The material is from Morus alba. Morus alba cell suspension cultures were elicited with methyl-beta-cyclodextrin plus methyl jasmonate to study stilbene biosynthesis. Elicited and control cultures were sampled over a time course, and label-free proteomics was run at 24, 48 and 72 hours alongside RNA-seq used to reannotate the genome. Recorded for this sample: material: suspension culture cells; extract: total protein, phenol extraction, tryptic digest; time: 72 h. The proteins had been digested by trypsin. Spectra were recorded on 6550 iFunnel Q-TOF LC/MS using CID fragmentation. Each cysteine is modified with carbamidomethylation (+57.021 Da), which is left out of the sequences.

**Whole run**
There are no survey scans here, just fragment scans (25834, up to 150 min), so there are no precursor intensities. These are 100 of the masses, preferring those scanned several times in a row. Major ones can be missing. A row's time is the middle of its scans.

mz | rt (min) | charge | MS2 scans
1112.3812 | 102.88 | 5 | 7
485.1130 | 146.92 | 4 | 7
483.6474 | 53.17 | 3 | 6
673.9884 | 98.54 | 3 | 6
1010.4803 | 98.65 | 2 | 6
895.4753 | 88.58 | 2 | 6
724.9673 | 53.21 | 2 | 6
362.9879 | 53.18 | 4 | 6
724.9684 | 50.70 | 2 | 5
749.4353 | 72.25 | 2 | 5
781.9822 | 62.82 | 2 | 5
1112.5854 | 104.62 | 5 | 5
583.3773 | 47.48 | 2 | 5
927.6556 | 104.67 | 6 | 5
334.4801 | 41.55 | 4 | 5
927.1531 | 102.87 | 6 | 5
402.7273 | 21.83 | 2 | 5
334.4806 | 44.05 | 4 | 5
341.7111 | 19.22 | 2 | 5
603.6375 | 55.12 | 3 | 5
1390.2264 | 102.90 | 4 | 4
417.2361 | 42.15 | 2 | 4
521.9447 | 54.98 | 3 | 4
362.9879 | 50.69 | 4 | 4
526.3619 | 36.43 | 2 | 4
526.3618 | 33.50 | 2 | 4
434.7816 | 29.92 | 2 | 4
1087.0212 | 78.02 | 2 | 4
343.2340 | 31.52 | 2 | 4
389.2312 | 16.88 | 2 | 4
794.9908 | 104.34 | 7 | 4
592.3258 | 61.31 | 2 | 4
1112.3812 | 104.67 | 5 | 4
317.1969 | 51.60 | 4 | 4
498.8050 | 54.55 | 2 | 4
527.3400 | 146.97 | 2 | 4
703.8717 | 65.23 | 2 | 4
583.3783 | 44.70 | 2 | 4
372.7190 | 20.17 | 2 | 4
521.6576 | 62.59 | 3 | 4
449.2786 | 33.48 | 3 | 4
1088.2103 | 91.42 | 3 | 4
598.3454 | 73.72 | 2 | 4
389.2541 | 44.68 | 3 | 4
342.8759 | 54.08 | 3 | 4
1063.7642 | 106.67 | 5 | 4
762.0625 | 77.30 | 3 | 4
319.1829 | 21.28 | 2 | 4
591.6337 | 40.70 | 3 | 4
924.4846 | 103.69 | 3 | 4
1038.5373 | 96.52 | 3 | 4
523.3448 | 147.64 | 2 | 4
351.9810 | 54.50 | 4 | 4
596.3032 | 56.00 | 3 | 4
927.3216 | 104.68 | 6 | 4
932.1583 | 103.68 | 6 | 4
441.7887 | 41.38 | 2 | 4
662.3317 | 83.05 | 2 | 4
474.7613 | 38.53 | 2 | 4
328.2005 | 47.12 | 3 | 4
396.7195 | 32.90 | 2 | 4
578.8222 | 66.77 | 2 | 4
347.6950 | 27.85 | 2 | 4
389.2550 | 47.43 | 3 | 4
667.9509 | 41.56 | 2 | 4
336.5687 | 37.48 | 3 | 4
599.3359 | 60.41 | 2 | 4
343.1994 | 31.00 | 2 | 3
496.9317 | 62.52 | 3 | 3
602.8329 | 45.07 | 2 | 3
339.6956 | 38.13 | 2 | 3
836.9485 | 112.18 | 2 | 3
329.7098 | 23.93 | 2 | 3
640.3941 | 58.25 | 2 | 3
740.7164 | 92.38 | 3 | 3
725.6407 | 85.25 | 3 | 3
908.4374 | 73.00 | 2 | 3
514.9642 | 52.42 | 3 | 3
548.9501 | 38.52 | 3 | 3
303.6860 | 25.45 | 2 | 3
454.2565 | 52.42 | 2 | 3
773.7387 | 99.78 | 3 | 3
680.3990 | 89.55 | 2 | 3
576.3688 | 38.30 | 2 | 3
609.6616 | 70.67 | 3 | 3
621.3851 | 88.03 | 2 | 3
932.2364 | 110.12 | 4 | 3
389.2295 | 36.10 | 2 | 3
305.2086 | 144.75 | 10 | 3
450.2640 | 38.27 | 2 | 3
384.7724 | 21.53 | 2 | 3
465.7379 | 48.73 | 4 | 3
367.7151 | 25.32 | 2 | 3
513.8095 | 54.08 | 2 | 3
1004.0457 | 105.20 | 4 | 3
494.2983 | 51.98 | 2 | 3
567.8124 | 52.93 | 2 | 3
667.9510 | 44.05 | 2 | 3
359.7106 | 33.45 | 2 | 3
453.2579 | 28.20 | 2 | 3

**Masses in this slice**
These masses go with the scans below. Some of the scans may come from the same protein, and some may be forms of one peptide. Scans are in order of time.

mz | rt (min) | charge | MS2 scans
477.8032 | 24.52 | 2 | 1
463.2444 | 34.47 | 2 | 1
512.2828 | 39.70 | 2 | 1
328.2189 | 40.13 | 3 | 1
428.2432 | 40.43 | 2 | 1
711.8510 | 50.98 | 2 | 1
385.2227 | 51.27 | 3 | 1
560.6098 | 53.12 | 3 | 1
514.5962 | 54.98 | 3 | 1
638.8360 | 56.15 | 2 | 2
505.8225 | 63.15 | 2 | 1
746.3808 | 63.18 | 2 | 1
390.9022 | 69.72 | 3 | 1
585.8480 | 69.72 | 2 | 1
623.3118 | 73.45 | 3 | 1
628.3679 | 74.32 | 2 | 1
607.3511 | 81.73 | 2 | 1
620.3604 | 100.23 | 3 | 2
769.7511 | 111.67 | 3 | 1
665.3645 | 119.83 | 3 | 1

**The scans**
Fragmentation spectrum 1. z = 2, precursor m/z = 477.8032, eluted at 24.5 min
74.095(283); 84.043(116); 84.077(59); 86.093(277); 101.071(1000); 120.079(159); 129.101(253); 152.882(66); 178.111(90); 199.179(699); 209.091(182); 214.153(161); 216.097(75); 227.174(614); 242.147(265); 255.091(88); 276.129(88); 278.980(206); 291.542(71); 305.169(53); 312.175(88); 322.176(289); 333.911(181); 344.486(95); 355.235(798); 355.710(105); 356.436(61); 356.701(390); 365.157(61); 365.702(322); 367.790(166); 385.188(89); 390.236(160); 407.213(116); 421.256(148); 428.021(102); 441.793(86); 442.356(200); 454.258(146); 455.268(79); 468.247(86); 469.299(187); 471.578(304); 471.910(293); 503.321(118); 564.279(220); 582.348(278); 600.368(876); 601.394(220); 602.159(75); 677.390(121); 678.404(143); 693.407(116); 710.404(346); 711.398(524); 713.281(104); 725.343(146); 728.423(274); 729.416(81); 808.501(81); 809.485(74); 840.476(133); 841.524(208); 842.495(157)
Proposed peptides:
#1 LLQPIKDK | almost certain, 99%
Source protein: L-ascorbate peroxidase (L484_013363, W9QYX9, Morus notabilis)
Assigned peaks:
74.095(283) (unknown); 84.043(116) (unknown); 84.077(59) (unknown); 86.093(277) (unknown); 101.071(1000) (Imm-Q); 120.079(159) (unknown); 129.101(253) (y1-H2O); 152.882(66) (unknown); 178.111(90) (unknown); 199.179(699) (a2); 209.091(182) (unknown); 214.153(161) (unknown); 216.097(75) (unknown); 227.174(614) (b2); 242.147(265) (unknown); 255.091(88) (unknown); 276.129(88) (unknown); 278.980(206) (unknown); 291.542(71) (unknown); 305.169(53) (unknown); 312.175(88) (unknown); 322.176(289) (unknown); 333.911(181) (unknown); 344.486(95) (unknown); 355.235(798) (b3); 355.710(105) (y6-H2O 2+); 356.436(61) (unknown); 356.701(390) (unknown); 365.157(61) (unknown); 365.702(322) (unknown); 367.790(166) (unknown); 385.188(89) (unknown); 390.236(160) (y3); 407.213(116) (unknown); 421.256(148) (y7 2+); 428.021(102) (unknown); 441.793(86) (unknown); 442.356(200) (unknown); 454.258(146) (unknown); 455.268(79) (unknown); 468.247(86) (unknown); 469.299(187) (p-NH3 2+); 471.578(304) (unknown); 471.910(293) (unknown); 503.321(118) (y4); 564.279(220) (unknown); 582.348(278) (unknown); 600.368(876) (y5); 601.394(220) (unknown); 602.159(75) (unknown); 677.390(121) (unknown); 678.404(143) (unknown); 693.407(116) (unknown); 710.404(346) (unknown); 711.398(524) (y6-NH3); 713.281(104) (unknown); 725.343(146) (unknown); 728.423(274) (y6); 729.416(81) (unknown); 808.501(81) (b7); 809.485(74) (unknown); 840.476(133) (unknown); 841.524(208) (y7); 842.495(157) (unknown)

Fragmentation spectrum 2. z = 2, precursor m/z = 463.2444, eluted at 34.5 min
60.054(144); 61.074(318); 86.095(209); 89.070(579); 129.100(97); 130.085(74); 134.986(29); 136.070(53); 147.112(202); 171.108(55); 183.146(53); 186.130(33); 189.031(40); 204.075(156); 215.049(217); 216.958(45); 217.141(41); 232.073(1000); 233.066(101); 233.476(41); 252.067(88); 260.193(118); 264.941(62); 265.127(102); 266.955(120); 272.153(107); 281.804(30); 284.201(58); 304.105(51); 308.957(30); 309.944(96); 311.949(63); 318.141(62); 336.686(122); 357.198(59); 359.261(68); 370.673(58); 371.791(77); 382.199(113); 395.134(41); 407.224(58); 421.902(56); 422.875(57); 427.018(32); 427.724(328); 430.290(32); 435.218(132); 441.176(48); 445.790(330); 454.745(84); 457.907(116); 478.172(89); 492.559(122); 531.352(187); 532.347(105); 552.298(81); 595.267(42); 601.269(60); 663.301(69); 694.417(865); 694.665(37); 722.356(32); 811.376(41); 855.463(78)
Proposed peptides:
#1 ACYTAVLK | almost certain, 99%
Source protein: Putative Xaa-Pro aminopeptidase P (L484_009039, W9RAY7, Morus notabilis)
Assigned peaks:
60.054(144) (unknown); 61.074(318) (unknown); 86.095(209) (Imm-L/I); 89.070(579) (unknown); 129.100(97) (y1-H2O); 130.085(74) (y1-NH3); 134.986(29) (unknown); 136.070(53) (unknown); 147.112(202) (y1); 171.108(55) (unknown); 183.146(53) (unknown); 186.130(33) (unknown); 189.031(40) (unknown); 204.075(156) (a2); 215.049(217) (unknown); 216.958(45) (unknown); 217.141(41) (unknown); 232.073(1000) (b2); 233.066(101) (unknown); 233.476(41) (unknown); 252.067(88) (unknown); 260.193(118) (y2); 264.941(62) (unknown); 265.127(102) (unknown); 266.955(120) (unknown); 272.153(107) (unknown); 281.804(30) (unknown); 284.201(58) (unknown); 304.105(51) (unknown); 308.957(30) (unknown); 309.944(96) (unknown); 311.949(63) (unknown); 318.141(62) (unknown); 336.686(122) (unknown); 357.198(59) (unknown); 359.261(68) (y3); 370.673(58) (unknown); 371.791(77) (unknown); 382.199(113) (unknown); 395.134(41) (b3); 407.224(58) (unknown); 421.902(56) (unknown); 422.875(57) (unknown); 427.018(32) (unknown); 427.724(328) (y7 2+); 430.290(32) (unknown); 435.218(132) (int YTAV); 441.176(48) (unknown); 445.790(330) (unknown); 454.745(84) (unknown); 457.907(116) (unknown); 478.172(89) (b4-H2O); 492.559(122) (unknown); 531.352(187) (y5); 532.347(105) (unknown); 552.298(81) (unknown); 595.267(42) (unknown); 601.269(60) (unknown); 663.301(69) (unknown); 694.417(865) (y6); 694.665(37) (unknown); 722.356(32) (unknown); 811.376(41) (unknown); 855.463(78) (unknown)

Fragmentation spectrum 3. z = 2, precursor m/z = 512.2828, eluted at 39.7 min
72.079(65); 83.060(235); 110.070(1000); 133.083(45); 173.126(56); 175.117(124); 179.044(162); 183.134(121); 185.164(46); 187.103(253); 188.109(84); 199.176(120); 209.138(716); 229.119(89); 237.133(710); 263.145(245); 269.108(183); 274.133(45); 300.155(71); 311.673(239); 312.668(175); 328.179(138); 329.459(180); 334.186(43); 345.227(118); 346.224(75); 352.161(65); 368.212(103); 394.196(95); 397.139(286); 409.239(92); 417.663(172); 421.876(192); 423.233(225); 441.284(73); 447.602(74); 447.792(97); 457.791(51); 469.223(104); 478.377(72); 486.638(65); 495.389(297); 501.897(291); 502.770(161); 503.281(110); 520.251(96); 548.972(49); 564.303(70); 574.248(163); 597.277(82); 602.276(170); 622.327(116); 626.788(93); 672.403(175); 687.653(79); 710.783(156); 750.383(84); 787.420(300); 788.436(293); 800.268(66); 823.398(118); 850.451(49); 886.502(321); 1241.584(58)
Proposed peptides:
#1 HVDVLDAVR | almost certain, 99%
Source protein: Uncharacterized RNA-binding protein (L484_018683, W9S9W6, Morus notabilis)
Assigned peaks:
72.079(65) (Imm-V); 83.060(235) (unknown); 110.070(1000) (Imm-H); 133.083(45) (unknown); 173.126(56) (unknown); 175.117(124) (y1); 179.044(162) (unknown); 183.134(121) (unknown); 185.164(46) (unknown); 187.103(253) (unknown); 188.109(84) (unknown); 199.176(120) (unknown); 209.138(716) (a2); 229.119(89) (unknown); 237.133(710) (b2); 263.145(245) (unknown); 269.108(183) (unknown); 274.133(45) (unknown); 300.155(71) (int LDA); 311.673(239) (unknown); 312.668(175) (unknown); 328.179(138) (unknown); 329.459(180) (unknown); 334.186(43) (unknown); 345.227(118) (y3); 346.224(75) (unknown); 352.161(65) (b3); 368.212(103) (unknown); 394.196(95) (unknown); 397.139(286) (unknown); 409.239(92) (unknown); 417.663(172) (unknown); 421.876(192) (unknown); 423.233(225) (unknown); 441.284(73) (unknown); 447.602(74) (unknown); 447.792(97) (unknown); 457.791(51) (unknown); 469.223(104) (unknown); 478.377(72) (unknown); 486.638(65) (unknown); 495.389(297) (unknown); 501.897(291) (unknown); 502.770(161) (unknown); 503.281(110) (p-H2O 2+); 520.251(96) (unknown); 548.972(49) (unknown); 564.303(70) (b5); 574.248(163) (unknown); 597.277(82) (unknown); 602.276(170) (unknown); 622.327(116) (unknown); 626.788(93) (unknown); 672.403(175) (y6); 687.653(79) (unknown); 710.783(156) (unknown); 750.383(84) (b7); 787.420(300) (y7); 788.436(293) (unknown); 800.268(66) (unknown); 823.398(118) (unknown); 850.451(49) (unknown); 886.502(321) (y8); 1241.584(58) (unknown)

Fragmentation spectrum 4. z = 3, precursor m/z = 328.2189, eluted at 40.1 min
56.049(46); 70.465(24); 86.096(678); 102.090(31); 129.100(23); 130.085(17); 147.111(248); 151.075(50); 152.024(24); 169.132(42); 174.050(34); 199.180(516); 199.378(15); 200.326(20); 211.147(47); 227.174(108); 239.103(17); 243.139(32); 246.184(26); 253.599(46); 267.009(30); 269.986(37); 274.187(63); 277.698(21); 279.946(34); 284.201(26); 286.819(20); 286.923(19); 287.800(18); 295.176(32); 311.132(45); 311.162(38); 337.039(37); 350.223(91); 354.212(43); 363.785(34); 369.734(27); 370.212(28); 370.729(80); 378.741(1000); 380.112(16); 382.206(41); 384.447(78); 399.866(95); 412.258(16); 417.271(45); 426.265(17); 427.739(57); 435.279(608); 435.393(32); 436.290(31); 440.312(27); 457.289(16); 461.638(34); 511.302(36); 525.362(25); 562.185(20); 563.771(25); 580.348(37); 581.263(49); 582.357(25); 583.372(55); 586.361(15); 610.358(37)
Proposed peptides:
#1 LLGLRPSVK | almost certain, 98%
Source protein: Chalcone synthase 4 (CHS4, A0A1B2LQS3, Morus notabilis)
Assigned peaks:
56.049(46) (unknown); 70.465(24) (unknown); 86.096(678) (Imm-L/I); 102.090(31) (unknown); 129.100(23) (y1-H2O); 130.085(17) (y1-NH3); 147.111(248) (y1); 151.075(50) (unknown); 152.024(24) (unknown); 169.132(42) (unknown); 174.050(34) (unknown); 199.180(516) (a2); 199.378(15) (unknown); 200.326(20) (unknown); 211.147(47) (unknown); 227.174(108) (b2); 239.103(17) (unknown); 243.139(32) (unknown); 246.184(26) (y2); 253.599(46) (unknown); 267.009(30) (unknown); 269.986(37) (unknown); 274.187(63) (unknown); 277.698(21) (unknown); 279.946(34) (unknown); 284.201(26) (b3); 286.819(20) (unknown); 286.923(19) (unknown); 287.800(18) (unknown); 295.176(32) (unknown); 311.132(45) (unknown); 311.162(38) (unknown); 337.039(37) (unknown); 350.223(91) (y6 2+); 354.212(43) (unknown); 363.785(34) (unknown); 369.734(27) (y7-H2O 2+); 370.212(28) (unknown); 370.729(80) (unknown); 378.741(1000) (y7 2+); 380.112(16) (unknown); 382.206(41) (unknown); 384.447(78) (unknown); 399.866(95) (unknown); 412.258(16) (y4-H2O); 417.271(45) (unknown); 426.265(17) (unknown); 427.739(57) (unknown); 435.279(608) (y8 2+); 435.393(32) (unknown); 436.290(31) (unknown); 440.312(27) (unknown); 457.289(16) (unknown); 461.638(34) (unknown); 511.302(36) (unknown); 525.362(25) (unknown); 562.185(20) (unknown); 563.771(25) (unknown); 580.348(37) (unknown); 581.263(49) (unknown); 582.357(25) (unknown); 583.372(55) (unknown); 586.361(15) (y5); 610.358(37) (unknown)

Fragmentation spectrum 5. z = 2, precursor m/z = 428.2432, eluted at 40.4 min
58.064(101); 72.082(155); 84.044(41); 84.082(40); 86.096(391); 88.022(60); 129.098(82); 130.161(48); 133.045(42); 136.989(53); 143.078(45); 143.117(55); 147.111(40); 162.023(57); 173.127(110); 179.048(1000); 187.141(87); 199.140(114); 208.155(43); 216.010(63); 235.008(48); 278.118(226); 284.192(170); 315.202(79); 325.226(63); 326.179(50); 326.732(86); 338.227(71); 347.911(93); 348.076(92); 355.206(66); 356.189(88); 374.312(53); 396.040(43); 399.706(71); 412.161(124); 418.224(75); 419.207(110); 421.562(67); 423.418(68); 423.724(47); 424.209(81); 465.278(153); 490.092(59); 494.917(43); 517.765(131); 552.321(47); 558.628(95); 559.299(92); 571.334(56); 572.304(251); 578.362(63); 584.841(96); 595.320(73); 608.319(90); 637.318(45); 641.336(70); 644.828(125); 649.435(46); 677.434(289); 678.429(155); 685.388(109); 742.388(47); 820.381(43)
Proposed peptides:
#1 ITHLIVC | highly likely, 95%
Source protein: Chalcone synthase 4 (CHS4, A0A1B2LQS3, Morus notabilis)
Assigned peaks:
58.064(101) (unknown); 72.082(155) (Imm-V); 84.044(41) (unknown); 84.082(40) (unknown); 86.096(391) (Imm-L/I); 88.022(60) (unknown); 129.098(82) (unknown); 130.161(48) (unknown); 133.045(42) (unknown); 136.989(53) (unknown); 143.078(45) (unknown); 143.117(55) (unknown); 147.111(40) (unknown); 162.023(57) (unknown); 173.127(110) (unknown); 179.048(1000) (y1); 187.141(87) (a2); 199.140(114) (unknown); 208.155(43) (unknown); 216.010(63) (unknown); 235.008(48) (unknown); 278.118(226) (y2); 284.192(170) (unknown); 315.202(79) (unknown); 325.226(63) (unknown); 326.179(50) (unknown); 326.732(86) (unknown); 338.227(71) (unknown); 347.911(93) (unknown); 348.076(92) (unknown); 355.206(66) (unknown); 356.189(88) (unknown); 374.312(53) (unknown); 396.040(43) (unknown); 399.706(71) (unknown); 412.161(124) (unknown); 418.224(75) (unknown); 419.207(110) (unknown); 421.562(67) (unknown); 423.418(68) (unknown); 423.724(47) (unknown); 424.209(81) (unknown); 465.278(153) (b4); 490.092(59) (unknown); 494.917(43) (unknown); 517.765(131) (unknown); 552.321(47) (unknown); 558.628(95) (unknown); 559.299(92) (unknown); 571.334(56) (unknown); 572.304(251) (unknown); 578.362(63) (b5); 584.841(96) (unknown); 595.320(73) (unknown); 608.319(90) (unknown); 637.318(45) (unknown); 641.336(70) (y5); 644.828(125) (unknown); 649.435(46) (a6); 677.434(289) (b6); 678.429(155) (unknown); 685.388(109) (unknown); 742.388(47) (y6); 820.381(43) (unknown)

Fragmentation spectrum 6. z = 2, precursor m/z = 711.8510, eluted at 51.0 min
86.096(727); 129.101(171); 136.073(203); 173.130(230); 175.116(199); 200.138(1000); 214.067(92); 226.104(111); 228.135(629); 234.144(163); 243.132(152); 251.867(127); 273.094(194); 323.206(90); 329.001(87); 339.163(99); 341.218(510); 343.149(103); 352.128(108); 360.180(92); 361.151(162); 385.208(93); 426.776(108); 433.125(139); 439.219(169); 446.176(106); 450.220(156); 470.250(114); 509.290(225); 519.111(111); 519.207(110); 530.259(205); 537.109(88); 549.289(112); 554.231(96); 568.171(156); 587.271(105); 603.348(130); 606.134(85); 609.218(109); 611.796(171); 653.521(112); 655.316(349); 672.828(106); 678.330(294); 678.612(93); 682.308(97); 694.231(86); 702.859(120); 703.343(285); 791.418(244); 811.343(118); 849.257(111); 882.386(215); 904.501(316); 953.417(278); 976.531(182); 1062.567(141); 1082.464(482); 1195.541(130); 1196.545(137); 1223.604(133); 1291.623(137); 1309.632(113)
Proposed peptides:
#1 NLIEAAEQDYEK | highly likely, 90%
Source protein: RuBisCO large subunit-binding protein subunit beta (L484_002945, W9QWD3, Morus notabilis)
Assigned peaks:
86.096(727) (Imm-L/I); 129.101(171) (y1-H2O); 136.073(203) (unknown); 173.130(230) (unknown); 175.116(199) (unknown); 200.138(1000) (a2); 214.067(92) (unknown); 226.104(111) (unknown); 228.135(629) (b2); 234.144(163) (unknown); 243.132(152) (unknown); 251.867(127) (unknown); 273.094(194) (unknown); 323.206(90) (b3-H2O); 329.001(87) (unknown); 339.163(99) (unknown); 341.218(510) (b3); 343.149(103) (unknown); 352.128(108) (unknown); 360.180(92) (unknown); 361.151(162) (unknown); 385.208(93) (int IEAA); 426.776(108) (unknown); 433.125(139) (unknown); 439.219(169) (y3); 446.176(106) (unknown); 450.220(156) (unknown); 470.250(114) (unknown); 509.290(225) (unknown); 519.111(111) (unknown); 519.207(110) (unknown); 530.259(205) (unknown); 537.109(88) (unknown); 549.289(112) (unknown); 554.231(96) (unknown); 568.171(156) (unknown); 587.271(105) (unknown); 603.348(130) (unknown); 606.134(85) (unknown); 609.218(109) (unknown); 611.796(171) (unknown); 653.521(112) (unknown); 655.316(349) (unknown); 672.828(106) (unknown); 678.330(294) (unknown); 678.612(93) (unknown); 682.308(97) (y5); 694.231(86) (unknown); 702.859(120) (unknown); 703.343(285) (unknown); 791.418(244) (unknown); 811.343(118) (y6); 849.257(111) (unknown); 882.386(215) (y7); 904.501(316) (unknown); 953.417(278) (y8); 976.531(182) (unknown); 1062.567(141) (unknown); 1082.464(482) (y9); 1195.541(130) (y10); 1196.545(137) (y10 isotope); 1223.604(133) (unknown); 1291.623(137) (y11-NH3); 1309.632(113) (unknown)

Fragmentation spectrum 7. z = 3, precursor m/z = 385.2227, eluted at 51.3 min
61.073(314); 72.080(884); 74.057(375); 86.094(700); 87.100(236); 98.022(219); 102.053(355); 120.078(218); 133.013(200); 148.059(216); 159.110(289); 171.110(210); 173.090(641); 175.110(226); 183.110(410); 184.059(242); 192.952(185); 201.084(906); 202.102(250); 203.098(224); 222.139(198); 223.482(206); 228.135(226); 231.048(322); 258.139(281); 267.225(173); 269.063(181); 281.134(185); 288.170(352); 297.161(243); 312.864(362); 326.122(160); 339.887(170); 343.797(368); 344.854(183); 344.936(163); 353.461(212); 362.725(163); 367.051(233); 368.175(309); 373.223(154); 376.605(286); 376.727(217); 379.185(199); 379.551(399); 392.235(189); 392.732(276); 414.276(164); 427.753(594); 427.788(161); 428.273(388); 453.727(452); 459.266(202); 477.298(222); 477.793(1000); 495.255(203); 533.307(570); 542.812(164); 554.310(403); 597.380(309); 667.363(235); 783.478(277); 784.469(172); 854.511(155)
Proposed peptides:
#1 AEVASVLSHLK | highly likely, 85%
Source protein: Uncharacterized protein (L484_002346, W9RR71, Morus notabilis)
Assigned peaks:
61.073(314) (unknown); 72.080(884) (Imm-V); 74.057(375) (unknown); 86.094(700) (Imm-L/I); 87.100(236) (unknown); 98.022(219) (unknown); 102.053(355) (unknown); 120.078(218) (unknown); 133.013(200) (unknown); 148.059(216) (unknown); 159.110(289) (unknown); 171.110(210) (unknown); 173.090(641) (a2); 175.110(226) (unknown); 183.110(410) (unknown); 184.059(242) (unknown); 192.952(185) (unknown); 201.084(906) (b2); 202.102(250) (unknown); 203.098(224) (unknown); 222.139(198) (unknown); 223.482(206) (unknown); 228.135(226) (unknown); 231.048(322) (unknown); 258.139(281) (unknown); 267.225(173) (unknown); 269.063(181) (unknown); 281.134(185) (unknown); 288.170(352) (unknown); 297.161(243) (unknown); 312.864(362) (unknown); 326.122(160) (unknown); 339.887(170) (unknown); 343.797(368) (unknown); 344.854(183) (unknown); 344.936(163) (unknown); 353.461(212) (unknown); 362.725(163) (unknown); 367.051(233) (unknown); 368.175(309) (unknown); 373.223(154) (unknown); 376.605(286) (unknown); 376.727(217) (unknown); 379.185(199) (unknown); 379.551(399) (p-NH3 3+); 392.235(189) (y7 2+); 392.732(276) (unknown); 414.276(164) (unknown); 427.753(594) (y8 2+); 427.788(161) (unknown); 428.273(388) (unknown); 453.727(452) (unknown); 459.266(202) (unknown); 477.298(222) (y9 2+); 477.793(1000) (unknown); 495.255(203) (unknown); 533.307(570) (y10-NH3 2+); 542.812(164) (unknown); 554.310(403) (unknown); 597.380(309) (y5); 667.363(235) (unknown); 783.478(277) (y7); 784.469(172) (unknown); 854.511(155) (y8)

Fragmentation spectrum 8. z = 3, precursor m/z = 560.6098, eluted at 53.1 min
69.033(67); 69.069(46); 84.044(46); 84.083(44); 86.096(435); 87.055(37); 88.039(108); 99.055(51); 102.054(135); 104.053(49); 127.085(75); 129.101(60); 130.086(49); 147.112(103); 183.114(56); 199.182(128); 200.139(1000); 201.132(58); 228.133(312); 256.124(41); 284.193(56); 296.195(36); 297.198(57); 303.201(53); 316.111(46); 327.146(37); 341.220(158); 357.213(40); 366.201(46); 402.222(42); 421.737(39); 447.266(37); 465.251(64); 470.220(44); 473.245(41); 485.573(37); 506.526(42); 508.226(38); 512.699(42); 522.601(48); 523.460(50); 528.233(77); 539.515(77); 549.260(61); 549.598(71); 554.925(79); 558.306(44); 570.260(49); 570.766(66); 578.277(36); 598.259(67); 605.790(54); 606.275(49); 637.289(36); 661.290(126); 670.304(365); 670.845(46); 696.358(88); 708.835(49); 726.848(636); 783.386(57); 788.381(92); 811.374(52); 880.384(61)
Proposed peptides:
#1 NLIEAAEQDYEKEK | almost certain, 99%
Source protein: RuBisCO large subunit-binding protein subunit beta (L484_002945, W9QWD3, Morus notabilis)
Assigned peaks:
69.033(67) (unknown); 69.069(46) (unknown); 84.044(46) (Imm-E-H2O); 84.083(44) (unknown); 86.096(435) (Imm-L/I); 87.055(37) (a1); 88.039(108) (Imm-D); 99.055(51) (unknown); 102.054(135) (Imm-E); 104.053(49) (unknown); 127.085(75) (unknown); 129.101(60) (y1-H2O); 130.086(49) (y1-NH3); 147.112(103) (y1); 183.114(56) (unknown); 199.182(128) (unknown); 200.139(1000) (a2); 201.132(58) (unknown); 228.133(312) (b2); 256.124(41) (unknown); 284.193(56) (unknown); 296.195(36) (unknown); 297.198(57) (unknown); 303.201(53) (unknown); 316.111(46) (unknown); 327.146(37) (unknown); 341.220(158) (b3); 357.213(40) (unknown); 366.201(46) (unknown); 402.222(42) (unknown); 421.737(39) (unknown); 447.266(37) (unknown); 465.251(64) (unknown); 470.220(44) (y7 2+); 473.245(41) (unknown); 485.573(37) (unknown); 506.526(42) (unknown); 508.226(38) (unknown); 512.699(42) (unknown); 522.601(48) (unknown); 523.460(50) (unknown); 528.233(77) (unknown); 539.515(77) (unknown); 549.260(61) (unknown); 549.598(71) (unknown); 554.925(79) (p-NH3 3+); 558.306(44) (unknown); 570.260(49) (y9 2+); 570.766(66) (y9 2+ isotope); 578.277(36) (unknown); 598.259(67) (unknown); 605.790(54) (y10 2+); 606.275(49) (unknown); 637.289(36) (unknown); 661.290(126) (y11-H2O 2+); 670.304(365) (y11 2+); 670.845(46) (unknown); 696.358(88) (y5); 708.835(49) (unknown); 726.848(636) (y12 2+); 783.386(57) (y13 2+); 788.381(92) (unknown); 811.374(52) (y6); 880.384(61) (unknown)

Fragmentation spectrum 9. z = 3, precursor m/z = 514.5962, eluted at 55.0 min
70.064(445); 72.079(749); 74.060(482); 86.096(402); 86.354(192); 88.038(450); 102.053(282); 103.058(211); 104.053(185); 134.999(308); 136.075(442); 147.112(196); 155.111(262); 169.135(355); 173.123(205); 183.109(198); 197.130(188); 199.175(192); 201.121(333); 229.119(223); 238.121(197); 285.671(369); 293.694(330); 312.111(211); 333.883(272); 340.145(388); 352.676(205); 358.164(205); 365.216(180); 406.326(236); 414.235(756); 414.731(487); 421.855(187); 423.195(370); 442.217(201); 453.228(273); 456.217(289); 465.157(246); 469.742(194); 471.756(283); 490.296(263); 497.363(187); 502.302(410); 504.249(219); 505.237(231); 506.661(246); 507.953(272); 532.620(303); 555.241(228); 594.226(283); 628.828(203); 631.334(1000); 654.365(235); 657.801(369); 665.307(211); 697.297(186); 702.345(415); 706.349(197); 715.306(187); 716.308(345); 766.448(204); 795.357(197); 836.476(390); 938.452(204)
Proposed peptides:
#1 EVELEDPVENIGAK | almost certain, 99%
Source protein: RuBisCO large subunit-binding protein subunit beta (L484_002945, W9QWD3, Morus notabilis)
Assigned peaks:
70.064(445) (Imm-P); 72.079(749) (Imm-V); 74.060(482) (y1 2+); 86.096(402) (Imm-L/I); 86.354(192) (unknown); 88.038(450) (unknown); 102.053(282) (a1); 103.058(211) (unknown); 104.053(185) (unknown); 134.999(308) (unknown); 136.075(442) (unknown); 147.112(196) (y1); 155.111(262) (unknown); 169.135(355) (unknown); 173.123(205) (unknown); 183.109(198) (unknown); 197.130(188) (unknown); 199.175(192) (unknown); 201.121(333) (a2); 229.119(223) (b2); 238.121(197) (unknown); 285.671(369) (unknown); 293.694(330) (unknown); 312.111(211) (unknown); 333.883(272) (unknown); 340.145(388) (b3-H2O); 352.676(205) (unknown); 358.164(205) (b3); 365.216(180) (unknown); 406.326(236) (unknown); 414.235(756) (y8 2+); 414.731(487) (unknown); 421.855(187) (unknown); 423.195(370) (unknown); 442.217(201) (unknown); 453.228(273) (b4-H2O); 456.217(289) (unknown); 465.157(246) (unknown); 469.742(194) (unknown); 471.756(283) (y9 2+); 490.296(263) (unknown); 497.363(187) (unknown); 502.302(410) (y5); 504.249(219) (unknown); 505.237(231) (unknown); 506.661(246) (unknown); 507.953(272) (unknown); 532.620(303) (unknown); 555.241(228) (unknown); 594.226(283) (unknown); 628.828(203) (unknown); 631.334(1000) (y6); 654.365(235) (unknown); 657.801(369) (unknown); 665.307(211) (unknown); 697.297(186) (b6-H2O); 702.345(415) (unknown); 706.349(197) (unknown); 715.306(187) (b6); 716.308(345) (unknown); 766.448(204) (unknown); 795.357(197) (unknown); 836.476(390) (unknown); 938.452(204) (unknown)

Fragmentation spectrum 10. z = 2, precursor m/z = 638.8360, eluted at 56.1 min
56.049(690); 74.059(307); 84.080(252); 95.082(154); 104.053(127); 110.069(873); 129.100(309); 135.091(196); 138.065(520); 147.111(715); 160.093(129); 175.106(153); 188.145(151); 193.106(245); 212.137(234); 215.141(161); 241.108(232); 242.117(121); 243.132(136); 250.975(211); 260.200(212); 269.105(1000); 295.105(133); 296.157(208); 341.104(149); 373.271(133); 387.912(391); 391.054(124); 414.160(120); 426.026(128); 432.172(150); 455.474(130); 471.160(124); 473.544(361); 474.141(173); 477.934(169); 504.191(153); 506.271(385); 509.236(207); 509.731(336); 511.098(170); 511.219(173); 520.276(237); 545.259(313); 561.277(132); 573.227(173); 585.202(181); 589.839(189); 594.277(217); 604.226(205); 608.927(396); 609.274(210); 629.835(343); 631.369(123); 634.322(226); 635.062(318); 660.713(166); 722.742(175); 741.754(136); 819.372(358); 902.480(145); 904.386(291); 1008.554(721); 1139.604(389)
Proposed peptides:
#1 HMYLTEEILK | almost certain, 99%
Source protein: Chalcone synthase 4 (CHS4, A0A1B2LQS3, Morus notabilis)
Assigned peaks:
56.049(690) (unknown); 74.059(307) (Imm-T); 84.080(252) (Imm-K-NH3); 95.082(154) (unknown); 104.053(127) (Imm-M); 110.069(873) (Imm-H); 129.100(309) (unknown); 135.091(196) (unknown); 138.065(520) (unknown); 147.111(715) (y1); 160.093(129) (unknown); 175.106(153) (unknown); 188.145(151) (unknown); 193.106(245) (unknown); 212.137(234) (unknown); 215.141(161) (unknown); 241.108(232) (a2); 242.117(121) (unknown); 243.132(136) (unknown); 250.975(211) (unknown); 260.200(212) (y2); 269.105(1000) (b2); 295.105(133) (unknown); 296.157(208) (unknown); 341.104(149) (unknown); 373.271(133) (unknown); 387.912(391) (unknown); 391.054(124) (unknown); 414.160(120) (b3-H2O); 426.026(128) (unknown); 432.172(150) (b3); 455.474(130) (unknown); 471.160(124) (unknown); 473.544(361) (unknown); 474.141(173) (unknown); 477.934(169) (unknown); 504.191(153) (unknown); 506.271(385) (unknown); 509.236(207) (b8 2+); 509.731(336) (unknown); 511.098(170) (unknown); 511.219(173) (unknown); 520.276(237) (unknown); 545.259(313) (b4); 561.277(132) (unknown); 573.227(173) (unknown); 585.202(181) (unknown); 589.839(189) (unknown); 594.277(217) (unknown); 604.226(205) (unknown); 608.927(396) (unknown); 609.274(210) (unknown); 629.835(343) (p-H2O 2+); 631.369(123) (y5); 634.322(226) (unknown); 635.062(318) (unknown); 660.713(166) (unknown); 722.742(175) (unknown); 741.754(136) (unknown); 819.372(358) (unknown); 902.480(145) (unknown); 904.386(291) (b7); 1008.554(721) (y8); 1139.604(389) (y9)

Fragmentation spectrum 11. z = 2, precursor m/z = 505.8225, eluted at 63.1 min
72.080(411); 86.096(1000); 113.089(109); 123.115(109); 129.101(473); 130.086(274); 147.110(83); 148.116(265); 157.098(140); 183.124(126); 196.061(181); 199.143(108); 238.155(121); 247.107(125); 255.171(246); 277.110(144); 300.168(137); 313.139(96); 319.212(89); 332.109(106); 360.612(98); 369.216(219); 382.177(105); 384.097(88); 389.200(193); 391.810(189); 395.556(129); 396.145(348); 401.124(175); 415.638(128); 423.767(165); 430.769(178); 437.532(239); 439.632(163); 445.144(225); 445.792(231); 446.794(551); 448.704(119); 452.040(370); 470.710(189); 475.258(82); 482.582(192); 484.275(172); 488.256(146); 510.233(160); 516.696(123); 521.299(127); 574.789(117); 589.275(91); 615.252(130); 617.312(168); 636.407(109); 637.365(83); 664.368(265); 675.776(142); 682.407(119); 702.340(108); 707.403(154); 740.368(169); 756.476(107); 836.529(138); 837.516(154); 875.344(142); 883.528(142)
Proposed peptides: unknown

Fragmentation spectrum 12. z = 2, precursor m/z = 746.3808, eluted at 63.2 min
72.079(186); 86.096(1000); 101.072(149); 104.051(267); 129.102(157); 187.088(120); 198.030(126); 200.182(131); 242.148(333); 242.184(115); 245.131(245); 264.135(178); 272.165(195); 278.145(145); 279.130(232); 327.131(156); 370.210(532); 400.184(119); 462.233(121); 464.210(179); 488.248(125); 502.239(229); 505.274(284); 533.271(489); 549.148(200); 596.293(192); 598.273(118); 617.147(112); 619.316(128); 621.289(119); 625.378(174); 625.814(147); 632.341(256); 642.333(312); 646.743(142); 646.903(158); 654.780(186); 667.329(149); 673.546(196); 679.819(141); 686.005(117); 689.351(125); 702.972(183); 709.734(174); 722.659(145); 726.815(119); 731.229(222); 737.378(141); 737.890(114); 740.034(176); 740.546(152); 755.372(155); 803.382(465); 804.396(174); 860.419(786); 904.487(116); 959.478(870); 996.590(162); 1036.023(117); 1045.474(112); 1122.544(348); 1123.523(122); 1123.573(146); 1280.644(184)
Proposed peptides:
#1 AGLQYVGPELDAMK | highly likely, 90%
Source protein: 26S proteasome non-ATPase regulatory subunit 11 (L484_020511, W9SB87, Morus notabilis)
Assigned peaks:
72.079(186) (Imm-V); 86.096(1000) (Imm-L/I); 101.072(149) (a2); 104.051(267) (Imm-M); 129.102(157) (y1-H2O); 187.088(120) (unknown); 198.030(126) (unknown); 200.182(131) (unknown); 242.148(333) (b3); 242.184(115) (unknown); 245.131(245) (unknown); 264.135(178) (unknown); 272.165(195) (unknown); 278.145(145) (unknown); 279.130(232) (unknown); 327.131(156) (unknown); 370.210(532) (b4); 400.184(119) (unknown); 462.233(121) (int GLQY); 464.210(179) (y4); 488.248(125) (unknown); 502.239(229) (unknown); 505.274(284) (a5); 533.271(489) (b5); 549.148(200) (unknown); 596.293(192) (unknown); 598.273(118) (unknown); 617.147(112) (unknown); 619.316(128) (unknown); 621.289(119) (unknown); 625.378(174) (unknown); 625.814(147) (y11 2+); 632.341(256) (b6); 642.333(312) (unknown); 646.743(142) (unknown); 646.903(158) (unknown); 654.780(186) (unknown); 667.329(149) (unknown); 673.546(196) (unknown); 679.819(141) (unknown); 686.005(117) (unknown); 689.351(125) (b7); 702.972(183) (unknown); 709.734(174) (unknown); 722.659(145) (unknown); 726.815(119) (unknown); 731.229(222) (unknown); 737.378(141) (p-H2O 2+); 737.890(114) (unknown); 740.034(176) (unknown); 740.546(152) (unknown); 755.372(155) (unknown); 803.382(465) (y7); 804.396(174) (unknown); 860.419(786) (y8); 904.487(116) (unknown); 959.478(870) (y9); 996.590(162) (unknown); 1036.023(117) (unknown); 1045.474(112) (unknown); 1122.544(348) (y10); 1123.523(122) (unknown); 1123.573(146) (unknown); 1280.644(184) (unknown)

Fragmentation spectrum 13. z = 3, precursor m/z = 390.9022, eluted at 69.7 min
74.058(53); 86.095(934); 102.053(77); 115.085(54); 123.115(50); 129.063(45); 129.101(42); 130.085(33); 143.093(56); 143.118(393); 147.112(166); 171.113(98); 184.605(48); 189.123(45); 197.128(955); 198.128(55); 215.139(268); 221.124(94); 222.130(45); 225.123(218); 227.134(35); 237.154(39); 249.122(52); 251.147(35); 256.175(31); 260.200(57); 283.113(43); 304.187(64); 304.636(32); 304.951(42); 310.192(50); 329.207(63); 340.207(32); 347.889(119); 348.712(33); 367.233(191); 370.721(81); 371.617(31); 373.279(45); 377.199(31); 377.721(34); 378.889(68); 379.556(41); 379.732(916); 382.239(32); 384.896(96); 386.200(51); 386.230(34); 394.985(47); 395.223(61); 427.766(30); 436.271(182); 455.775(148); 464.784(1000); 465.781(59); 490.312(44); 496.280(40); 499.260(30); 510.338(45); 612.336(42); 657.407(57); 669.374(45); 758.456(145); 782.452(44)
Proposed peptides:
#1 EIGLTFHLLK | almost certain, 99%
Source protein: Chalcone synthase 4 (CHS4, A0A1B2LQS3, Morus notabilis)
Assigned peaks:
74.058(53) (unknown); 86.095(934) (Imm-L/I); 102.053(77) (a1); 115.085(54) (unknown); 123.115(50) (unknown); 129.063(45) (unknown); 129.101(42) (y1-H2O); 130.085(33) (y1-NH3); 143.093(56) (unknown); 143.118(393) (int IG-CO); 147.112(166) (y1); 171.113(98) (int IG); 184.605(48) (unknown); 189.123(45) (unknown); 197.128(955) (unknown); 198.128(55) (unknown); 215.139(268) (a2); 221.124(94) (unknown); 222.130(45) (unknown); 225.123(218) (b2-H2O); 227.134(35) (unknown); 237.154(39) (unknown); 249.122(52) (int TF); 251.147(35) (unknown); 256.175(31) (unknown); 260.200(57) (y2); 283.113(43) (unknown); 304.187(64) (unknown); 304.636(32) (unknown); 304.951(42) (unknown); 310.192(50) (y8 3+); 329.207(63) (y5 2+); 340.207(32) (unknown); 347.889(119) (y9 3+); 348.712(33) (unknown); 367.233(191) (unknown); 370.721(81) (y6-H2O 2+); 371.617(31) (unknown); 373.279(45) (y3); 377.199(31) (unknown); 377.721(34) (unknown); 378.889(68) (unknown); 379.556(41) (unknown); 379.732(916) (y6 2+); 382.239(32) (unknown); 384.896(96) (p-H2O 3+); 386.200(51) (unknown); 386.230(34) (unknown); 394.985(47) (unknown); 395.223(61) (b4-H2O); 427.766(30) (y7-NH3 2+); 436.271(182) (y7 2+); 455.775(148) (y8-H2O 2+); 464.784(1000) (y8 2+); 465.781(59) (unknown); 490.312(44) (unknown); 496.280(40) (b5-H2O); 499.260(30) (unknown); 510.338(45) (y4); 612.336(42) (unknown); 657.407(57) (y5); 669.374(45) (unknown); 758.456(145) (y6); 782.452(44) (unknown)

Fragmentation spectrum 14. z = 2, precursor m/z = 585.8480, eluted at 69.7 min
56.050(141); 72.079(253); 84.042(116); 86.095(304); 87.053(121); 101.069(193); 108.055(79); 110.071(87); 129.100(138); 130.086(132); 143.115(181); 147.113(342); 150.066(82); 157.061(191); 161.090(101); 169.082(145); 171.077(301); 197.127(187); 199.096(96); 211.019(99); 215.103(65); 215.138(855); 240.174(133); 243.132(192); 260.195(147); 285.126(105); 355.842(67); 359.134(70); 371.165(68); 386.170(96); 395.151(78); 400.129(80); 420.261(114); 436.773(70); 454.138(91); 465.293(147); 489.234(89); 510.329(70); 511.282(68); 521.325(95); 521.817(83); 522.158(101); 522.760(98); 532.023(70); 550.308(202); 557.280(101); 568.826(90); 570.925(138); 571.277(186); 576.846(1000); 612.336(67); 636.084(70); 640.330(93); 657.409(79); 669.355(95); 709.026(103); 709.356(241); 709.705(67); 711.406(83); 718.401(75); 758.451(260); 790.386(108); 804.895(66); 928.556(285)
The same neutral mass as scan 13, in a different charge state and at about the same time. Shared peaks include that scan's y1, y2, y5 and y6.
Proposed peptides:
#1 EIGLTFHLLK | almost certain, 99%
Source protein: Chalcone synthase 4 (CHS4, A0A1B2LQS3, Morus notabilis)
Assigned peaks:
56.050(141) (unknown); 72.079(253) (unknown); 84.042(116) (unknown); 86.095(304) (Imm-L/I); 87.053(121) (unknown); 101.069(193) (unknown); 108.055(79) (unknown); 110.071(87) (Imm-H); 129.100(138) (y1-H2O); 130.086(132) (y1-NH3); 143.115(181) (unknown); 147.113(342) (y1); 150.066(82) (unknown); 157.061(191) (unknown); 161.090(101) (unknown); 169.082(145) (unknown); 171.077(301) (unknown); 197.127(187) (unknown); 199.096(96) (unknown); 211.019(99) (unknown); 215.103(65) (unknown); 215.138(855) (a2); 240.174(133) (unknown); 243.132(192) (b2); 260.195(147) (y2); 285.126(105) (unknown); 355.842(67) (unknown); 359.134(70) (unknown); 371.165(68) (unknown); 386.170(96) (unknown); 395.151(78) (unknown); 400.129(80) (unknown); 420.261(114) (unknown); 436.773(70) (unknown); 454.138(91) (unknown); 465.293(147) (unknown); 489.234(89) (unknown); 510.329(70) (unknown); 511.282(68) (unknown); 521.325(95) (y9 2+); 521.817(83) (unknown); 522.158(101) (unknown); 522.760(98) (unknown); 532.023(70) (unknown); 550.308(202) (unknown); 557.280(101) (unknown); 568.826(90) (unknown); 570.925(138) (unknown); 571.277(186) (unknown); 576.846(1000) (p-H2O 2+); 612.336(67) (unknown); 636.084(70) (unknown); 640.330(93) (unknown); 657.409(79) (y5); 669.355(95) (unknown); 709.026(103) (unknown); 709.356(241) (unknown); 709.705(67) (unknown); 711.406(83) (unknown); 718.401(75) (unknown); 758.451(260) (y6); 790.386(108) (unknown); 804.895(66) (unknown); 928.556(285) (y8)

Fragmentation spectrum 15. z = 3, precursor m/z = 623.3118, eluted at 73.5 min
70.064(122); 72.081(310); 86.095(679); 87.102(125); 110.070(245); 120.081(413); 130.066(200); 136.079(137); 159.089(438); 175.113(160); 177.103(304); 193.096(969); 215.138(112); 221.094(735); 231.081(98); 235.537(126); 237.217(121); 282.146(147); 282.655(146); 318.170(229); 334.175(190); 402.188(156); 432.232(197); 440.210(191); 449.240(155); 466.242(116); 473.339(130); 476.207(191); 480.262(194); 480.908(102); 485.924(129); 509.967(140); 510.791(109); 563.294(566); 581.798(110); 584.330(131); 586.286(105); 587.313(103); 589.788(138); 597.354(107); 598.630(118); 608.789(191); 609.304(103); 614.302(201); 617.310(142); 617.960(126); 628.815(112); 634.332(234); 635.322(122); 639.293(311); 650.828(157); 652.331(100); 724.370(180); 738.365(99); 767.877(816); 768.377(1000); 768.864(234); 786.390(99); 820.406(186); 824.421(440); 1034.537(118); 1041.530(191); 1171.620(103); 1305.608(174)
Proposed peptides:
#1 GYLSFEHITWAPYQR | almost certain, 99%
Source protein: Putative Xaa-Pro aminopeptidase P (L484_009039, W9RAY7, Morus notabilis)
Assigned peaks:
70.064(122) (Imm-P); 72.081(310) (unknown); 86.095(679) (Imm-L/I); 87.102(125) (unknown); 110.070(245) (Imm-H); 120.081(413) (Imm-F); 130.066(200) (unknown); 136.079(137) (unknown); 159.089(438) (Imm-W); 175.113(160) (unknown); 177.103(304) (unknown); 193.096(969) (a2); 215.138(112) (int IT); 221.094(735) (b2); 231.081(98) (unknown); 235.537(126) (unknown); 237.217(121) (unknown); 282.146(147) (y4 2+); 282.655(146) (unknown); 318.170(229) (unknown); 334.175(190) (b3); 402.188(156) (y6-NH3 2+); 432.232(197) (unknown); 440.210(191) (unknown); 449.240(155) (unknown); 466.242(116) (y3); 473.339(130) (unknown); 476.207(191) (unknown); 480.262(194) (unknown); 480.908(102) (unknown); 485.924(129) (unknown); 509.967(140) (unknown); 510.791(109) (unknown); 563.294(566) (y4); 581.798(110) (unknown); 584.330(131) (unknown); 586.286(105) (unknown); 587.313(103) (unknown); 589.788(138) (unknown); 597.354(107) (unknown); 598.630(118) (unknown); 608.789(191) (b10-H2O 2+); 609.304(103) (unknown); 614.302(201) (unknown); 617.310(142) (p-H2O 3+); 617.960(126) (unknown); 628.815(112) (unknown); 634.332(234) (y5); 635.322(122) (unknown); 639.293(311) (unknown); 650.828(157) (y10 2+); 652.331(100) (unknown); 724.370(180) (y11 2+); 738.365(99) (unknown); 767.877(816) (y12 2+); 768.377(1000) (y12 2+ isotope); 768.864(234) (unknown); 786.390(99) (unknown); 820.406(186) (y6); 824.421(440) (y13 2+); 1034.537(118) (y8); 1041.530(191) (unknown); 1171.620(103) (y9); 1305.608(174) (b11)

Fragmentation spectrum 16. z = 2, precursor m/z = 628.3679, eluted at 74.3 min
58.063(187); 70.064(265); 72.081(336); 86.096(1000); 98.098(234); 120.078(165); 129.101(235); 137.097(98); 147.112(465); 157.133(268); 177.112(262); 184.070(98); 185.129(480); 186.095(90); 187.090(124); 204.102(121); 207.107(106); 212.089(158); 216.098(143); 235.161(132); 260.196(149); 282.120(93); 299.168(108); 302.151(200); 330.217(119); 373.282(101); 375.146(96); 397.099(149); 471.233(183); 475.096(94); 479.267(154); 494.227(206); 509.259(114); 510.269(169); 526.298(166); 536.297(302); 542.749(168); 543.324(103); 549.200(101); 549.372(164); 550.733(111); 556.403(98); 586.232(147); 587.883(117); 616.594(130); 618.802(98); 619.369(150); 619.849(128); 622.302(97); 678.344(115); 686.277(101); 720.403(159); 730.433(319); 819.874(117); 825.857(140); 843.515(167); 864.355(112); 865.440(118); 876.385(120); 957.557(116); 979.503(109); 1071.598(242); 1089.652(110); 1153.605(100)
Proposed peptides:
#1 LANNLEDLILK | almost certain, 99%
Source protein: Putative aminotransferase y4uB (L484_009329, W9RF04, Morus notabilis)
Assigned peaks:
58.063(187) (unknown); 70.064(265) (unknown); 72.081(336) (unknown); 86.096(1000) (Imm-L/I); 98.098(234) (unknown); 120.078(165) (unknown); 129.101(235) (y1-H2O); 137.097(98) (unknown); 147.112(465) (y1); 157.133(268) (a2); 177.112(262) (unknown); 184.070(98) (unknown); 185.129(480) (b2); 186.095(90) (unknown); 187.090(124) (unknown); 204.102(121) (unknown); 207.107(106) (unknown); 212.089(158) (unknown); 216.098(143) (unknown); 235.161(132) (unknown); 260.196(149) (y2); 282.120(93) (unknown); 299.168(108) (b3); 302.151(200) (unknown); 330.217(119) (unknown); 373.282(101) (y3); 375.146(96) (unknown); 397.099(149) (unknown); 471.233(183) (unknown); 475.096(94) (unknown); 479.267(154) (unknown); 494.227(206) (unknown); 509.259(114) (unknown); 510.269(169) (unknown); 526.298(166) (b5); 536.297(302) (y9 2+); 542.749(168) (unknown); 543.324(103) (unknown); 549.200(101) (unknown); 549.372(164) (unknown); 550.733(111) (unknown); 556.403(98) (unknown); 586.232(147) (unknown); 587.883(117) (unknown); 616.594(130) (unknown); 618.802(98) (unknown); 619.369(150) (p-H2O 2+); 619.849(128) (p-NH3 2+); 622.302(97) (unknown); 678.344(115) (unknown); 686.277(101) (unknown); 720.403(159) (unknown); 730.433(319) (y6); 819.874(117) (unknown); 825.857(140) (unknown); 843.515(167) (y7); 864.355(112) (unknown); 865.440(118) (b8-H2O); 876.385(120) (unknown); 957.557(116) (y8); 979.503(109) (b9-NH3); 1071.598(242) (y9); 1089.652(110) (unknown); 1153.605(100) (unknown)

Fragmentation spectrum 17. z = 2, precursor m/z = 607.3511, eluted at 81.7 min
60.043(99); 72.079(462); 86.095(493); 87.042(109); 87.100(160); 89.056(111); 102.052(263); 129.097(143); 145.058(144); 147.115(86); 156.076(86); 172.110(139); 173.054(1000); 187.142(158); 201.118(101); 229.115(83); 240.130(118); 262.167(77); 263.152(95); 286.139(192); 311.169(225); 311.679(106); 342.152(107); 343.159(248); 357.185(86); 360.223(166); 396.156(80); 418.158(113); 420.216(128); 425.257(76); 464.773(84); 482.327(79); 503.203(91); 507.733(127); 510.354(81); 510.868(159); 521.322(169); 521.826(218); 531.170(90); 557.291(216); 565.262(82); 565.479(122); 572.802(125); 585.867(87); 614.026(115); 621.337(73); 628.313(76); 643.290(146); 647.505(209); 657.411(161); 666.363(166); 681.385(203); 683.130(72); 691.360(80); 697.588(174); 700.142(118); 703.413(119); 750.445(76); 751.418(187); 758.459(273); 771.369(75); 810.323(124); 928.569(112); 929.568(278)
Relative to scan 13, this peptide measures about 43.00 Da heavier. Shared peaks include scan 13's y1, y5 and y6.
Proposed peptides:
#1 [Carbamyl]-EIGLTFHLLK | highly likely, 90%
Source protein: Chalcone synthase 4 (CHS4, A0A1B2LQS3, Morus notabilis)
Assigned peaks:
60.043(99) (unknown); 72.079(462) (unknown); 86.095(493) (Imm-L/I); 87.042(109) (unknown); 87.100(160) (unknown); 89.056(111) (unknown); 102.052(263) (unknown); 129.097(143) (unknown); 145.058(144) (unknown); 147.115(86) (y1); 156.076(86) (unknown); 172.110(139) (unknown); 173.054(1000) (b1); 187.142(158) (unknown); 201.118(101) (unknown); 229.115(83) (unknown); 240.130(118) (unknown); 262.167(77) (unknown); 263.152(95) (unknown); 286.139(192) (b2); 311.169(225) (unknown); 311.679(106) (unknown); 342.152(107) (unknown); 343.159(248) (b3); 357.185(86) (unknown); 360.223(166) (unknown); 396.156(80) (unknown); 418.158(113) (unknown); 420.216(128) (unknown); 425.257(76) (unknown); 464.773(84) (unknown); 482.327(79) (unknown); 503.203(91) (unknown); 507.733(127) (unknown); 510.354(81) (unknown); 510.868(159) (unknown); 521.322(169) (y9 2+); 521.826(218) (y9 2+ isotope); 531.170(90) (unknown); 557.291(216) (b5); 565.262(82) (unknown); 565.479(122) (unknown); 572.802(125) (unknown); 585.867(87) (unknown); 614.026(115) (unknown); 621.337(73) (unknown); 628.313(76) (unknown); 643.290(146) (unknown); 647.505(209) (unknown); 657.411(161) (y5); 666.363(166) (unknown); 681.385(203) (unknown); 683.130(72) (unknown); 691.360(80) (unknown); 697.588(174) (unknown); 700.142(118) (unknown); 703.413(119) (unknown); 750.445(76) (unknown); 751.418(187) (unknown); 758.459(273) (y6); 771.369(75) (unknown); 810.323(124) (unknown); 928.569(112) (y8); 929.568(278) (unknown)

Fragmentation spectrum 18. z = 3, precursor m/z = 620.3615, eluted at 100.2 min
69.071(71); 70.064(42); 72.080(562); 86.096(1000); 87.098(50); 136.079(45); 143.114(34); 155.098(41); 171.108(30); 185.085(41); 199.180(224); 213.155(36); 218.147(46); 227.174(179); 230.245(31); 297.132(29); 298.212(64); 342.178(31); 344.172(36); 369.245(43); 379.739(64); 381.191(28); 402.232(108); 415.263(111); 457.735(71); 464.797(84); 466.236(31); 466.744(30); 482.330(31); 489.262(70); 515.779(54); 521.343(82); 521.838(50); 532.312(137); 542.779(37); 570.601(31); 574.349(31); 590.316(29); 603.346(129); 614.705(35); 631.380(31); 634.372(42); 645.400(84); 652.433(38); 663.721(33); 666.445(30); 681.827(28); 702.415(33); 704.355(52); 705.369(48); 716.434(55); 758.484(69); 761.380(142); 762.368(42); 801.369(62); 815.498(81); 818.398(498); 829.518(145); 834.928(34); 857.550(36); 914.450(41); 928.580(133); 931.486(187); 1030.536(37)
Proposed peptides: unassigned

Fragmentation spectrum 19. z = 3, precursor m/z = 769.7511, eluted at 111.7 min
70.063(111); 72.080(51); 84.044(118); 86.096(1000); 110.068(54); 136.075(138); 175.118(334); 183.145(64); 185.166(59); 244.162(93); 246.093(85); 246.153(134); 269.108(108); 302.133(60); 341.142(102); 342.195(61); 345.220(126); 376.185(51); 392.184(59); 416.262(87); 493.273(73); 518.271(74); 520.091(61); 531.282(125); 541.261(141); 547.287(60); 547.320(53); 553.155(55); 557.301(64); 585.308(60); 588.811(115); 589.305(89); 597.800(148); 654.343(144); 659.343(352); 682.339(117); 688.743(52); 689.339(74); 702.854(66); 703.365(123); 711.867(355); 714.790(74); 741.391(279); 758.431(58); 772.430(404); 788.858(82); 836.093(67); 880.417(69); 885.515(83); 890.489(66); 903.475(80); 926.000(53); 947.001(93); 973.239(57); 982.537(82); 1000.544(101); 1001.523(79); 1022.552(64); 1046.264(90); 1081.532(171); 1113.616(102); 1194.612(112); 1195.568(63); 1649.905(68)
Proposed peptides:
#1 LIEHFTPDQLLDILQDAVAR | almost certain, 99%
Source protein: a variant or close relative of Uncharacterized RNA-binding protein (L484_018683, W9S9W6, Morus notabilis)
Assigned peaks:
70.063(111) (Imm-P); 72.080(51) (Imm-V); 84.044(118) (Imm-E-H2O); 86.096(1000) (Imm-L/I); 110.068(54) (Imm-H); 136.075(138) (unknown); 175.118(334) (y1); 183.145(64) (unknown); 185.166(59) (unknown); 244.162(93) (unknown); 246.093(85) (unknown); 246.153(134) (y2); 269.108(108) (unknown); 302.133(60) (unknown); 341.142(102) (int PDQ); 342.195(61) (unknown); 345.220(126) (y3); 376.185(51) (unknown); 392.184(59) (unknown); 416.262(87) (y4); 493.273(73) (b4); 518.271(74) (unknown); 520.091(61) (unknown); 531.282(125) (y5); 541.261(141) (b9 2+); 547.287(60) (unknown); 547.320(53) (unknown); 553.155(55) (unknown); 557.301(64) (unknown); 585.308(60) (unknown); 588.811(115) (b10-H2O 2+); 589.305(89) (b10-NH3 2+); 597.800(148) (b10 2+); 654.343(144) (b11 2+); 659.343(352) (y6); 682.339(117) (int PDQLLD); 688.743(52) (unknown); 689.339(74) (unknown); 702.854(66) (b12-H2O 2+); 703.365(123) (b12-NH3 2+); 711.867(355) (b12 2+); 714.790(74) (unknown); 741.391(279) (b6); 758.431(58) (unknown); 772.430(404) (y7); 788.858(82) (unknown); 836.093(67) (unknown); 880.417(69) (unknown); 885.515(83) (y8); 890.489(66) (unknown); 903.475(80) (unknown); 926.000(53) (unknown); 947.001(93) (unknown); 973.239(57) (unknown); 982.537(82) (y9-H2O); 1000.544(101) (y9); 1001.523(79) (unknown); 1022.552(64) (b18-H2O 2+); 1046.264(90) (unknown); 1081.532(171) (b9); 1113.616(102) (y10); 1194.612(112) (b10); 1195.568(63) (unknown); 1649.905(68) (y15-H2O)

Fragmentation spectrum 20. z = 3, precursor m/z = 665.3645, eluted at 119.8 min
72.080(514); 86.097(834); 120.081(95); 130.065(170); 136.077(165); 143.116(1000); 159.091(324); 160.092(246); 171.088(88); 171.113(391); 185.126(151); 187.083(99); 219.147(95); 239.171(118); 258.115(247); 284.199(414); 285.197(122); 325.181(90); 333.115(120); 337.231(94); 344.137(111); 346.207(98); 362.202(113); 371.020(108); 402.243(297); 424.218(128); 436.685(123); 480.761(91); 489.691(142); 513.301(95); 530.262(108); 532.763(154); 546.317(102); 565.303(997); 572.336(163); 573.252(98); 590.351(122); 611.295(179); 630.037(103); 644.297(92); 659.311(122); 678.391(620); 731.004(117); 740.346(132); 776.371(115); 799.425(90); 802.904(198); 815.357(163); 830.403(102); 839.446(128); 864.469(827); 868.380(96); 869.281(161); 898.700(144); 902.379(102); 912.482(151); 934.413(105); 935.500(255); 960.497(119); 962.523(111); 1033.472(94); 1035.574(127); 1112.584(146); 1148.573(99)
Proposed peptides:
#1 GIIFTALDEVAWLYNIR | almost certain, 99%
Source protein: Putative Xaa-Pro aminopeptidase P (L484_009039, W9RAY7, Morus notabilis)
Assigned peaks:
72.080(514) (Imm-V); 86.097(834) (Imm-L/I); 120.081(95) (Imm-F); 130.065(170) (unknown); 136.077(165) (Imm-Y); 143.116(1000) (a2); 159.091(324) (Imm-W); 160.092(246) (unknown); 171.088(88) (unknown); 171.113(391) (b2); 185.126(151) (int AL); 187.083(99) (unknown); 219.147(95) (unknown); 239.171(118) (unknown); 258.115(247) (unknown); 284.199(414) (b3); 285.197(122) (unknown); 325.181(90) (unknown); 333.115(120) (unknown); 337.231(94) (unknown); 344.137(111) (unknown); 346.207(98) (unknown); 362.202(113) (int IFT); 371.020(108) (unknown); 402.243(297) (y3); 424.218(128) (y6-NH3 2+); 436.685(123) (unknown); 480.761(91) (unknown); 489.691(142) (unknown); 513.301(95) (unknown); 530.262(108) (unknown); 532.763(154) (unknown); 546.317(102) (unknown); 565.303(997) (y4); 572.336(163) (unknown); 573.252(98) (unknown); 590.351(122) (unknown); 611.295(179) (unknown); 630.037(103) (unknown); 644.297(92) (unknown); 659.311(122) (unknown); 678.391(620) (y5); 731.004(117) (unknown); 740.346(132) (unknown); 776.371(115) (unknown); 799.425(90) (unknown); 802.904(198) (unknown); 815.357(163) (unknown); 830.403(102) (unknown); 839.446(128) (unknown); 864.469(827) (y6); 868.380(96) (unknown); 869.281(161) (unknown); 898.700(144) (unknown); 902.379(102) (unknown); 912.482(151) (y15 2+); 934.413(105) (unknown); 935.500(255) (y7); 960.497(119) (b9); 962.523(111) (unknown); 1033.472(94) (unknown); 1035.574(127) (unknown); 1112.584(146) (b11-H2O); 1148.573(99) (unknown)

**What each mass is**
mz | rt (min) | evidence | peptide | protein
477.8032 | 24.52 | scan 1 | LLQPIKDK | L-ascorbate peroxidase (W9QYX9)
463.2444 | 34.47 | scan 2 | ACYTAVLK | Putative Xaa-Pro aminopeptidase P (W9RAY7)
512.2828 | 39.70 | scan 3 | HVDVLDAVR | Uncharacterized RNA-binding protein (W9S9W6)
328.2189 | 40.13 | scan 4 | LLGLRPSVK | CHS4
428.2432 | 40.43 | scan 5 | ITHLIVC | CHS4
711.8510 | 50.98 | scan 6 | NLIEAAEQDYEK | RuBisCO large subunit-binding protein subunit beta (W9QWD3)
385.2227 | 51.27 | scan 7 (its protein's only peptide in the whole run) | AEVASVLSHLK | Uncharacterized protein (W9RR71) (rests on one peptide)
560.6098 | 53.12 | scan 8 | NLIEAAEQDYEKEK | RuBisCO large subunit-binding protein subunit beta (W9QWD3)
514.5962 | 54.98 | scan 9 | EVELEDPVENIGAK | RuBisCO large subunit-binding protein subunit beta (W9QWD3)
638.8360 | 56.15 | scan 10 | HMYLTEEILK | CHS4
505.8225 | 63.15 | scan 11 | not assigned | -
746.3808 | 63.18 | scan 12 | AGLQYVGPELDAMK | 26S proteasome non-ATPase regulatory subunit 11 (W9SB87)
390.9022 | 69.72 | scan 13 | EIGLTFHLLK | CHS4
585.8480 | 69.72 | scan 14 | EIGLTFHLLK | CHS4
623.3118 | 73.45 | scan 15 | GYLSFEHITWAPYQR | Putative Xaa-Pro aminopeptidase P (W9RAY7)
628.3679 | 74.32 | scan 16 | LANNLEDLILK | Putative aminotransferase y4uB (W9RF04)
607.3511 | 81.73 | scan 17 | [Carbamyl]-EIGLTFHLLK | CHS4
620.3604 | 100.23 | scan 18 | not assigned | -
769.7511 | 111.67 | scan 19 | LIEHFTPDQLLDILQDAVAR | a variant or close relative of Uncharacterized RNA-binding protein (W9S9W6)
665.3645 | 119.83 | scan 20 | GIIFTALDEVAWLYNIR | Putative Xaa-Pro aminopeptidase P (W9RAY7)

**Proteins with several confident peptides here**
- Scans 2, 15 and 20: 3 peptides of Putative Xaa-Pro aminopeptidase P (L484_009039, W9RAY7, Morus notabilis). These scans cover residues 188-204, 484-491 and 598-612 of its 660 residues.
- Scans 3 and 19: 2 peptides of Uncharacterized RNA-binding protein (L484_018683, W9S9W6, Morus notabilis) or of its close relatives.
- Scans 4, 5, 10, 13, 14 and 17: 4 peptides of Chalcone synthase 4 (CHS4, A0A1B2LQS3, Morus notabilis). These scans cover residues 72-81, 127-133, 150-158 and 263-272 of its 394 residues.
- Scans 6, 8 and 9: 3 peptides of RuBisCO large subunit-binding protein subunit beta (L484_002945, W9QWD3, Morus notabilis). These scans cover residues 117-130 and 408-421 of its 769 residues.